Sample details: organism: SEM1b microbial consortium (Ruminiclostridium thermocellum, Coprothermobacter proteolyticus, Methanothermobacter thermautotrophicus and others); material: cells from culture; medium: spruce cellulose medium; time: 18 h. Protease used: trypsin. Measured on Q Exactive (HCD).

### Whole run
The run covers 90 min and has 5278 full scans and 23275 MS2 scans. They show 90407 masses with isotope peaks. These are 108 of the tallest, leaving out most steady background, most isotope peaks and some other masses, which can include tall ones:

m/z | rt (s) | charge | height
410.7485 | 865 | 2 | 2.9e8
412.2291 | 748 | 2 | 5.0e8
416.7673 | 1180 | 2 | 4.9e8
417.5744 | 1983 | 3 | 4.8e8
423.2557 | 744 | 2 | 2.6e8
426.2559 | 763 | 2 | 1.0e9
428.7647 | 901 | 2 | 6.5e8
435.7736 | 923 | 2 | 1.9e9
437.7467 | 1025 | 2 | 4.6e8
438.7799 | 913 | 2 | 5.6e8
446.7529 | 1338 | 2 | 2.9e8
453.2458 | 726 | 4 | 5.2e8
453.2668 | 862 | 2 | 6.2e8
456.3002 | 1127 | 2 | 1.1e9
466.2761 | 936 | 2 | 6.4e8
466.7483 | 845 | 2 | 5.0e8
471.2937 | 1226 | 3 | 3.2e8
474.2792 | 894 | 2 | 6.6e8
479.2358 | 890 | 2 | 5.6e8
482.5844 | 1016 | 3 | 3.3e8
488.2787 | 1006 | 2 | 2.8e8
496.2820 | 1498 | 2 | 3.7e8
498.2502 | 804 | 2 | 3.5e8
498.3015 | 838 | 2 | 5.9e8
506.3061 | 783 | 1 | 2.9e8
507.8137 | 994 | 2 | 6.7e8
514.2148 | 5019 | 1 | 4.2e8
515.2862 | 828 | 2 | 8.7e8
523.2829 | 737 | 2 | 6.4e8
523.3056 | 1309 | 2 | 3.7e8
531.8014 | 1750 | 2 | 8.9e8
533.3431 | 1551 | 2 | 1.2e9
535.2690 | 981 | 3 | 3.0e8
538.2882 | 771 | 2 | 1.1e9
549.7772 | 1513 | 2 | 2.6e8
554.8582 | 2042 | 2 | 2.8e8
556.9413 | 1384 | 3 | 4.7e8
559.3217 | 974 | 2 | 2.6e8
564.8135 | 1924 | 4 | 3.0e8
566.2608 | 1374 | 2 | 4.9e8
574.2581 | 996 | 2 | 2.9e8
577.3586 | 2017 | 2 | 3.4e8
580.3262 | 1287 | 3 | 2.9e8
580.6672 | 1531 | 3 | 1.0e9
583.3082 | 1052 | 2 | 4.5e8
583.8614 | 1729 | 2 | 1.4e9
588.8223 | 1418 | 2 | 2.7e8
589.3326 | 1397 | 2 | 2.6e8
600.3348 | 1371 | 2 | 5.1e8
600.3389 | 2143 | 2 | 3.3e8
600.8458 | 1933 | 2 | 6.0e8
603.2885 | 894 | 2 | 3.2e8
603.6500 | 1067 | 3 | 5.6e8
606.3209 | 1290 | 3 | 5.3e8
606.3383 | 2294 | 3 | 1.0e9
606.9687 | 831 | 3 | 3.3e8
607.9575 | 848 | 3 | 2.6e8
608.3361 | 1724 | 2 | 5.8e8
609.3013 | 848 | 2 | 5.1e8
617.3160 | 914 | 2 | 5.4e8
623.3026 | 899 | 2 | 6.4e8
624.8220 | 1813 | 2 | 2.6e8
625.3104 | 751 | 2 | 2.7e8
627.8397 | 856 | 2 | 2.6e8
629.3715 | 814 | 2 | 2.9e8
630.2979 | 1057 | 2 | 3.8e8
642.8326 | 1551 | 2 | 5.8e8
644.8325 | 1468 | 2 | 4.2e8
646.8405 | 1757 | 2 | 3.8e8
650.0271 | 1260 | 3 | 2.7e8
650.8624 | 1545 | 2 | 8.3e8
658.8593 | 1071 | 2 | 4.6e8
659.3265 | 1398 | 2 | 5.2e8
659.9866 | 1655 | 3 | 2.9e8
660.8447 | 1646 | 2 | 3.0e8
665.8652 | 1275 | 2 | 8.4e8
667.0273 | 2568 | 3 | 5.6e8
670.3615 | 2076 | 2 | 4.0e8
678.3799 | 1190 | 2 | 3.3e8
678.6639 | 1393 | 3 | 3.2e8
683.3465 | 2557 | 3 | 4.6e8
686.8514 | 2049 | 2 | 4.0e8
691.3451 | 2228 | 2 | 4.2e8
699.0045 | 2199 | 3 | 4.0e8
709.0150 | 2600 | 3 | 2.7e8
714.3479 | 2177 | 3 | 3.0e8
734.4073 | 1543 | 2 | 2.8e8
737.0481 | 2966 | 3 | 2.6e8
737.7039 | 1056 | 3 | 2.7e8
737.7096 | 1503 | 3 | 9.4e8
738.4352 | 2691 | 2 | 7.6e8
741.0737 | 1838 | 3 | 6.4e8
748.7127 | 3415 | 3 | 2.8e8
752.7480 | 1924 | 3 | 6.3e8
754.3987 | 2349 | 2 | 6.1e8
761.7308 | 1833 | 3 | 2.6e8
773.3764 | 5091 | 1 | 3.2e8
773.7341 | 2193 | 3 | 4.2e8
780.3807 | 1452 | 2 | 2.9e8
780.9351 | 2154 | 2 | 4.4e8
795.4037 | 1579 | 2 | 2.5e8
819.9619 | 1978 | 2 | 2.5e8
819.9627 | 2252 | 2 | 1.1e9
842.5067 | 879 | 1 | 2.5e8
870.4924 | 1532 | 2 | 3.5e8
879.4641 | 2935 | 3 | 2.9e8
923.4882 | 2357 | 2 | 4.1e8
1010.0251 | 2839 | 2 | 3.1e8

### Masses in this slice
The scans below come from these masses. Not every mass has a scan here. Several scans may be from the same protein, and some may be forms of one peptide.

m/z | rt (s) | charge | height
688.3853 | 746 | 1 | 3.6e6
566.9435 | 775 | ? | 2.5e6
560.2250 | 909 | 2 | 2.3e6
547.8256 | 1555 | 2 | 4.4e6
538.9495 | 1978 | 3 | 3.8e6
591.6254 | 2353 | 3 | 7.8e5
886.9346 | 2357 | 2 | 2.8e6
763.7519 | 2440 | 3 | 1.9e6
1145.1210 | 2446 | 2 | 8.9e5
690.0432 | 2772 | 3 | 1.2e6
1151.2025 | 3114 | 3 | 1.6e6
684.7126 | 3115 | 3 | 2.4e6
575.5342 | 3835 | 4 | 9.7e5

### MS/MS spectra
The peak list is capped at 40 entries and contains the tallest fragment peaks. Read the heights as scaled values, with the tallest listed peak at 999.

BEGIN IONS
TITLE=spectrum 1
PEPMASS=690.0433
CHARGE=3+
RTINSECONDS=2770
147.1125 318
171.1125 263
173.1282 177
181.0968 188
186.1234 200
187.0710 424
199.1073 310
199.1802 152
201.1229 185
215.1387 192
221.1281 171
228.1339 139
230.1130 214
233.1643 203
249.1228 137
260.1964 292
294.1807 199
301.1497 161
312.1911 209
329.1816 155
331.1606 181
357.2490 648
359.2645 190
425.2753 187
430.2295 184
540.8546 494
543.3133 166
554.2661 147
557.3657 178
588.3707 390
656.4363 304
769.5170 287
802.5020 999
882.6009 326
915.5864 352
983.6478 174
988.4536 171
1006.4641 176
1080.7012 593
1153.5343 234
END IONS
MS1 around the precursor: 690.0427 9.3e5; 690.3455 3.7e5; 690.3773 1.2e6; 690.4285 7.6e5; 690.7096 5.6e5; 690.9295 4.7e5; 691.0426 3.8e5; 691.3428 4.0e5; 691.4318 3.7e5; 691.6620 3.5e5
Ions assigned:
m/z 147.1125: y1
m/z 186.1234: b2
m/z 260.1964: y2
m/z 301.1497: b3
m/z 329.1816: internal TQV
m/z 331.1606: internal TTQ
m/z 359.2645: y3
m/z 430.2295: internal TTQV
m/z 588.3707: y5
m/z 802.5020: y7
m/z 915.5864: y8
m/z 988.4536: b10-H2O
m/z 1006.4641: b10
m/z 1153.5343: b11
Best hit: GKDPFM(ox)AAATFILTTQVLK (confidence 99%)
Source protein: Amidohydrolase subfamily (COPRO5265_1347, B5YA51, Coprothermobacter proteolyticus)
Apparently also in the isolation window: EGIPTLLVSIPLK/2 at m/z 690.43, with b2 187.0710, y3 357.2490, y5 557.3657, y6 656.4363, y7 769.5170, y8 882.6009, y9 983.6478, y10 1080.7012

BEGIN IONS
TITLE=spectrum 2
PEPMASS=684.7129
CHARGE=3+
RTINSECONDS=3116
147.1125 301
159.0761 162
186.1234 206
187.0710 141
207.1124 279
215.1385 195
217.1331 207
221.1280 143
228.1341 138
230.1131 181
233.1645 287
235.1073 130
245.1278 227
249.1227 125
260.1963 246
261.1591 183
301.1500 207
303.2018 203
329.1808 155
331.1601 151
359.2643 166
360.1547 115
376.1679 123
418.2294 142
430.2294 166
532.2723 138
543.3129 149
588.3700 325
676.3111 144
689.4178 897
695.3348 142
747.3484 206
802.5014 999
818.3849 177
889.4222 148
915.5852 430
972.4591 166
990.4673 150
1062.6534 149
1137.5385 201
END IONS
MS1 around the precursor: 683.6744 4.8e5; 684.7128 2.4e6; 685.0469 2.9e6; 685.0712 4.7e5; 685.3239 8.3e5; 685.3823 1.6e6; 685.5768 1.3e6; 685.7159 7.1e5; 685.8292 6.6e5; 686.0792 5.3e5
Relative to scan 1, this peptide measures about 15.99 Da lighter. The peaks in common include scan 1's b2, b3, y1, y2, y3, y5, y7 and y8. Moved by the same mass: that scan's b10 to 990.4673, b11 to 1137.5385.
Ions assigned:
m/z 147.1125: y1
m/z 186.1234: b2
m/z 215.1385: internal LT
m/z 217.1331: internal PF-CO
m/z 221.1280: internal TF-CO
m/z 228.1341: internal QV
m/z 230.1131: internal TQ
m/z 233.1645: internal FI-CO
m/z 245.1278: internal PF
m/z 249.1227: internal TF
m/z 260.1963: y2
m/z 261.1591: internal FI
m/z 301.1500: b3
m/z 329.1808: internal TQV
m/z 331.1601: internal TTQ
m/z 359.2643: y3
m/z 360.1547: internal DPF
m/z 376.1679: internal PFM
m/z 430.2294: internal TTQV
m/z 588.3700: y5
m/z 676.3111: b6
m/z 689.4178: y6
m/z 747.3484: b7
m/z 802.5014: y7
m/z 818.3849: b8
m/z 889.4222: b9
m/z 915.5852: y8
m/z 972.4591: b10-H2O
m/z 990.4673: b10
m/z 1062.6534: y9
m/z 1137.5385: b11
Best hit: GKDPFMAAATFILTTQVLK (confidence 99%)
Source protein: Amidohydrolase subfamily (COPRO5265_1347, B5YA51, Coprothermobacter proteolyticus)

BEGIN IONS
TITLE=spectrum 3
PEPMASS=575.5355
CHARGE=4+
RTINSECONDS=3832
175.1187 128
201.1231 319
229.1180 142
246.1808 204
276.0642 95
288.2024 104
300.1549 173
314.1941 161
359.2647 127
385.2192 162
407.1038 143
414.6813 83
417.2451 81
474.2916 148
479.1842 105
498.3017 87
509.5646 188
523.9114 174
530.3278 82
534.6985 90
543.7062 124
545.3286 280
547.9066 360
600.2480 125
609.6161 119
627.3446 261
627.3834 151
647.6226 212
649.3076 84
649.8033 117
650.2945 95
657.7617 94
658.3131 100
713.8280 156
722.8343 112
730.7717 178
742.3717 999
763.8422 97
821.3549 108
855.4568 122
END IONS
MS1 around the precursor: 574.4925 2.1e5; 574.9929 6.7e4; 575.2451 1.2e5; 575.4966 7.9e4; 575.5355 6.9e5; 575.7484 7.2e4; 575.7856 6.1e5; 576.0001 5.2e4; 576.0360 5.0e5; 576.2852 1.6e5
Ions assigned: nothing assigned
Best hit: unidentified

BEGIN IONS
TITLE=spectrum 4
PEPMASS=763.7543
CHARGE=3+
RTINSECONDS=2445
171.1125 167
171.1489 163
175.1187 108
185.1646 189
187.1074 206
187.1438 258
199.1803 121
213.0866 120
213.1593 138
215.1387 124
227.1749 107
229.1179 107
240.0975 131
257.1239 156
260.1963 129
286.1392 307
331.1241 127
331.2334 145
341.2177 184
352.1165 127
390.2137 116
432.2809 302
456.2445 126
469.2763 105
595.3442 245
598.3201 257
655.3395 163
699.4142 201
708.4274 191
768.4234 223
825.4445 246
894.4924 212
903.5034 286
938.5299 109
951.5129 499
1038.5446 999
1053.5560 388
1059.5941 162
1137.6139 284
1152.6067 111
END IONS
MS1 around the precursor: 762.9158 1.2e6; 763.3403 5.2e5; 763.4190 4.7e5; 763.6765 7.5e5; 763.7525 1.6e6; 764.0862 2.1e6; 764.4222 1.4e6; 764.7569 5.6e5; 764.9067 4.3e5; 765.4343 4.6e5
Ions assigned:
m/z 171.1125: internal GL
m/z 185.1646: a2
m/z 187.1074: internal VS
m/z 213.1593: b2
m/z 229.1179: internal LD
m/z 257.1239: internal QQ
m/z 260.1963: y2
m/z 286.1392: internal GLD
m/z 331.1241: internal SGGE
m/z 331.2334: y3
m/z 341.2177: b3
m/z 432.2809: y4
m/z 469.2763: b4
m/z 595.3442: y5
m/z 598.3201: b5
m/z 655.3395: b6
m/z 708.4274: y6
m/z 768.4234: b7
m/z 825.4445: b8
m/z 894.4924: y8
m/z 938.5299: b9
m/z 951.5129: y9
m/z 1038.5446: y10
m/z 1053.5560: b10
m/z 1137.6139: y11
Best hit: IVQQEGLGLDVVSGGELYTAIK (confidence 90%)
Source protein: Diaminopimelate decarboxylase (lysA, A3DD89, Acetivibrio thermocellus)
Apparently also in the isolation window: GFTYGVGFPILSGGR/2 at m/z 764.40, with y1 175.1187, y7 699.4142, y9 903.5034, y11 1059.5941, b11 1152.6067

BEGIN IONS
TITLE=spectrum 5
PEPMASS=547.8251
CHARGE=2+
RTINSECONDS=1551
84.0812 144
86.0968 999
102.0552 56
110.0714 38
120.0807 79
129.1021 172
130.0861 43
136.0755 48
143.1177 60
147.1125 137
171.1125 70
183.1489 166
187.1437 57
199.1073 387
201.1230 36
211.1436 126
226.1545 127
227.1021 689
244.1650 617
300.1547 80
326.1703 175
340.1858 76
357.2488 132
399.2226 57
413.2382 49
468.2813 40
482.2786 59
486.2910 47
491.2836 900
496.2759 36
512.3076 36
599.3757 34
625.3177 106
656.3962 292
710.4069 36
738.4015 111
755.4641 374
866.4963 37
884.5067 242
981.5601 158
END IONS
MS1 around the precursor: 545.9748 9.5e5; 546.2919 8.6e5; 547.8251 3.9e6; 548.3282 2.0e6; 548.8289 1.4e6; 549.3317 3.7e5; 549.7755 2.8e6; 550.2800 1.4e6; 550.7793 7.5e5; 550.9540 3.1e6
Ions assigned:
m/z 84.0812: imm K-NH3
m/z 86.0968: imm L/I
m/z 102.0552: imm E
m/z 129.1021: y1-H2O
m/z 130.0861: y1-NH3
m/z 143.1177: internal GL-CO
m/z 147.1125: y1
m/z 171.1125: internal GL
m/z 183.1489: a2
m/z 199.1073: internal PE-CO
m/z 211.1436: b2
m/z 226.1545: y2-H2O
m/z 227.1021: internal PE
m/z 244.1650: y2
m/z 300.1547: internal GLE
m/z 326.1703: internal PEV
m/z 340.1858: b3
m/z 357.2488: y3
m/z 399.2226: internal EVGL
m/z 413.2382: internal GLEL
m/z 468.2813: y4-H2O
m/z 482.2786: y9-H2O++
m/z 486.2910: y4
m/z 491.2836: y9++
m/z 496.2759: b5
m/z 599.3757: y5
m/z 625.3177: internal PEVGLE
m/z 656.3962: y6
m/z 710.4069: a7
m/z 738.4015: b7
m/z 755.4641: y7
m/z 866.4963: y8-H2O
m/z 884.5067: y8
m/z 981.5601: y9
Best hit: IPEVGLELPK (confidence 99%)
Source protein: Amidohydrolase subfamily (COPRO5265_1347, B5YA51, Coprothermobacter proteolyticus)

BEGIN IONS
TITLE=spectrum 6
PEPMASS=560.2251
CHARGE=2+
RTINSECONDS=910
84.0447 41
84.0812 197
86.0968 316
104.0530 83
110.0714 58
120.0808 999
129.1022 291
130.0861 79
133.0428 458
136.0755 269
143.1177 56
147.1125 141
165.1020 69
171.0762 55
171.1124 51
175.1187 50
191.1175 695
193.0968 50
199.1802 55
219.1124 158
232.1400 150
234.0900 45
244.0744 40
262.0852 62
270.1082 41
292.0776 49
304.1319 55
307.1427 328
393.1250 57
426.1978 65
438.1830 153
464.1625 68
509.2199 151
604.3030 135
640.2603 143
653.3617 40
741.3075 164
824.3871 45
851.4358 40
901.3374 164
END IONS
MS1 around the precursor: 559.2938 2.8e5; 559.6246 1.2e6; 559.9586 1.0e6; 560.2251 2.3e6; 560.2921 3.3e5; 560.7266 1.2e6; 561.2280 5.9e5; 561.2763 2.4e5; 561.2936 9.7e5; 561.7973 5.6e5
Ions assigned:
m/z 84.0812: imm K-NH3
m/z 104.0530: imm M
m/z 120.0808: imm F
m/z 129.1022: y1-H2O
m/z 130.0861: y1-NH3
m/z 133.0428: imm C(cam)
m/z 147.1125: y1
m/z 191.1175: a2
m/z 219.1124: b2
m/z 234.0900: internal C(cam)T-CO
m/z 244.0744: internal C(cam)T-H2O
m/z 262.0852: internal C(cam)T
m/z 292.0776: internal MC(cam)
m/z 304.1319: internal TMA
m/z 307.1427: y2
m/z 393.1250: internal C(cam)TM
m/z 438.1830: y3
m/z 464.1625: internal C(cam)TMA
m/z 509.2199: y4
m/z 640.2603: y5
m/z 741.3075: y6
m/z 901.3374: y7
Best hit: AFC(cam)TMAMC(cam)K (confidence 99%)
Source protein: Diaminopimelate decarboxylase (lysA, A3DD89, Acetivibrio thermocellus)

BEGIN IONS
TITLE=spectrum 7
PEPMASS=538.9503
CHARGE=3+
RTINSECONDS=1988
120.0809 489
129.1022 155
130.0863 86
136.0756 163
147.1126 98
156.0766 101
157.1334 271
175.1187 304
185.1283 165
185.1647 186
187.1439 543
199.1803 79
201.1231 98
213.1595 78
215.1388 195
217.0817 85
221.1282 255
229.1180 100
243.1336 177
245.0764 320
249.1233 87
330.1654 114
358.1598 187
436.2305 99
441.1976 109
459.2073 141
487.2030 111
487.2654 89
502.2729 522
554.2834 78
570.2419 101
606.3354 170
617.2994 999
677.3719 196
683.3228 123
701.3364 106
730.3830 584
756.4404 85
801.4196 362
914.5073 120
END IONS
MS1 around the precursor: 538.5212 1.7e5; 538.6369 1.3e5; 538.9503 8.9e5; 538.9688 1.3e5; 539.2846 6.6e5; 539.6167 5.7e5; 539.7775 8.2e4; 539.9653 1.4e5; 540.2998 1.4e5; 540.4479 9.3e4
Ions assigned:
m/z 157.1334: internal LA-CO
m/z 175.1187: y1
m/z 185.1283: internal LA
m/z 187.1439: a2
m/z 201.1231: internal ID-CO
m/z 215.1388: b2
m/z 217.0817: internal DE-CO
m/z 229.1180: internal ID
m/z 243.1336: internal EL
m/z 245.0764: internal DE
m/z 330.1654: b3
m/z 358.1598: internal IDE
m/z 441.1976: b4-H2O
m/z 459.2073: b4
m/z 487.2030: internal DELE
m/z 502.2729: y4
m/z 554.2834: b5-H2O
m/z 617.2994: y5
m/z 683.3228: b6-H2O
m/z 701.3364: b6
m/z 730.3830: y6
m/z 801.4196: y7
m/z 914.5073: y8
Best hit: TIDELELAIDNNVR (confidence 99%)
Source protein: Diaminopimelate decarboxylase (lysA, A3DD89, Acetivibrio thermocellus)

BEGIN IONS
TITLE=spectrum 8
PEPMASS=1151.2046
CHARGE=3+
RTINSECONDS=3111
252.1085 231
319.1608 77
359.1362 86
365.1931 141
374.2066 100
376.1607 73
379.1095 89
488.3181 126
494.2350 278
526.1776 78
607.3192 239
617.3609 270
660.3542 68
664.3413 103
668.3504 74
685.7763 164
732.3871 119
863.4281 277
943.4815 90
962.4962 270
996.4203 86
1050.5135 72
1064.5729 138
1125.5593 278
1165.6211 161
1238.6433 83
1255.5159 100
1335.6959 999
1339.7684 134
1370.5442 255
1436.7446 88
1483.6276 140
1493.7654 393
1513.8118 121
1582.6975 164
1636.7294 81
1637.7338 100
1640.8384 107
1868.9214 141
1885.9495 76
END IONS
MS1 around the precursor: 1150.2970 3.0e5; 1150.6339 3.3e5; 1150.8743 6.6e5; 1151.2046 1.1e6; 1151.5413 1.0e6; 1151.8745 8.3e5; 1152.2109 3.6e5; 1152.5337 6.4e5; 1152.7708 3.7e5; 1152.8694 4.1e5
Ions assigned:
m/z 252.1085: b2
m/z 365.1931: b3
m/z 374.2066: internal PLY
m/z 376.1607: internal NNF
m/z 488.3181: y4
m/z 494.2350: b4
m/z 607.3192: b5
m/z 617.3609: y5
m/z 664.3413: b6
m/z 668.3504: y11++
m/z 685.7763: b12++
m/z 732.3871: y6
m/z 863.4281: y7
m/z 962.4962: y8
m/z 996.4203: b9
m/z 1125.5593: y9
m/z 1238.6433: y10
m/z 1255.5159: b11
m/z 1335.6959: y11
m/z 1370.5442: b12
m/z 1436.7446: y12
m/z 1483.6276: b13
m/z 1493.7654: y13
m/z 1582.6975: b14
m/z 1640.8384: y14
m/z 1868.9214: y16
Best hit: NHLEIGGC(cam)DC(cam)VDLVNNFGTPLYVMDESLIR at M+1 (confidence 80%); else NHLEIGGC(cam)DC(cam)VDLVNN(deam)FGTPLYVMDESLIR (confidence 10%); else NHLEIGGC(cam)DC(cam)VDLVN(deam)NFGTPLYVMDESLIR (confidence 10%)
Source protein: Diaminopimelate decarboxylase (lysA, A3DD89, Acetivibrio thermocellus)

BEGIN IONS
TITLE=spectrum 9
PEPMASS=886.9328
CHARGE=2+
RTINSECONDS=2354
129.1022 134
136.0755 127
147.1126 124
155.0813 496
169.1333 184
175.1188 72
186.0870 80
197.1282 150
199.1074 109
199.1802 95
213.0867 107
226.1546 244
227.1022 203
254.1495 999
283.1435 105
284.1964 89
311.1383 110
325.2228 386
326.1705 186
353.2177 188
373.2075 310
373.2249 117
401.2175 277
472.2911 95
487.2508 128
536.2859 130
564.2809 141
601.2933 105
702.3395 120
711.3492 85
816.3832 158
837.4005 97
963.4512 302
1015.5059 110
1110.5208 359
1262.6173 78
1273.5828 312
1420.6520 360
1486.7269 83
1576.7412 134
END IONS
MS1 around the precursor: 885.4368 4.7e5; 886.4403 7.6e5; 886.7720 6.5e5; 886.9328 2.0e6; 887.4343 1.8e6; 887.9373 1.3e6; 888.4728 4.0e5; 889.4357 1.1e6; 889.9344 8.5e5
Ions assigned:
m/z 129.1022: y1-H2O
m/z 136.0755: imm Y
m/z 147.1126: y1
m/z 155.0813: internal PG
m/z 169.1333: a2
m/z 197.1282: b2
m/z 199.1074: internal PE-CO
m/z 226.1546: a3
m/z 227.1022: internal PE
m/z 254.1495: b3
m/z 283.1435: internal FY-CO
m/z 311.1383: internal FY
m/z 325.2228: a4
m/z 353.2177: b4
m/z 373.2075: y3
m/z 401.2175: internal PGVF
m/z 487.2508: y4
m/z 564.2809: internal PGVFY
m/z 601.2933: y5
m/z 702.3395: y6
m/z 711.3492: internal PGVFYF
m/z 816.3832: y7
m/z 837.4005: y14++
m/z 963.4512: y8
m/z 1110.5208: y9
m/z 1273.5828: y10
m/z 1420.6520: y11
m/z 1576.7412: y13
Best hit: VPGVFYFFNTNNPEK (confidence 99%)
Source protein: Amidohydrolase subfamily (COPRO5265_1347, B5YA51, Coprothermobacter proteolyticus)

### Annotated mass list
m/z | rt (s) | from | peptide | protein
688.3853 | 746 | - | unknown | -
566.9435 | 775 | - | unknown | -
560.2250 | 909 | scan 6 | AFC(cam)TMAMC(cam)K | lysA
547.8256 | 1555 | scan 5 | IPEVGLELPK | Amidohydrolase subfamily (B5YA51)
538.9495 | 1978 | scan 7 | TIDELELAIDNNVR | lysA
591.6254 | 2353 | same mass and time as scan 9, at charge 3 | VPGVFYFFNTNNPEK | Amidohydrolase subfamily (B5YA51)
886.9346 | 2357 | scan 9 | VPGVFYFFNTNNPEK | Amidohydrolase subfamily (B5YA51)
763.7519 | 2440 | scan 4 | IVQQEGLGLDVVSGGELYTAIK | lysA
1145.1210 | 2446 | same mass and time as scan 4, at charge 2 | IVQQEGLGLDVVSGGELYTAIK | lysA
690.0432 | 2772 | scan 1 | GKDPFM(ox)AAATFILTTQVLK | Amidohydrolase subfamily (B5YA51)
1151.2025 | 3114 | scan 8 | NHLEIGGC(cam)DC(cam)VDLVNNFGTPLYVMDESLIR at M+1 (uncertain) | lysA
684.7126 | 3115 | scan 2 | GKDPFMAAATFILTTQVLK | Amidohydrolase subfamily (B5YA51)
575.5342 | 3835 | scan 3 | unknown | -

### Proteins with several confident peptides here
- Scans 1, 2, 5 and 9: 3 peptides of Amidohydrolase subfamily (COPRO5265_1347, B5YA51, Coprothermobacter proteolyticus). These scans cover residues 23-32, 198-216 and 336-350 of its 385 residues.
- Scans 4, 6, 7 and 8: 4 peptides of Diaminopimelate decarboxylase (lysA, A3DD89, Acetivibrio thermocellus). These scans cover residues 13-42, 68-98 and 114-127 of its 437 residues.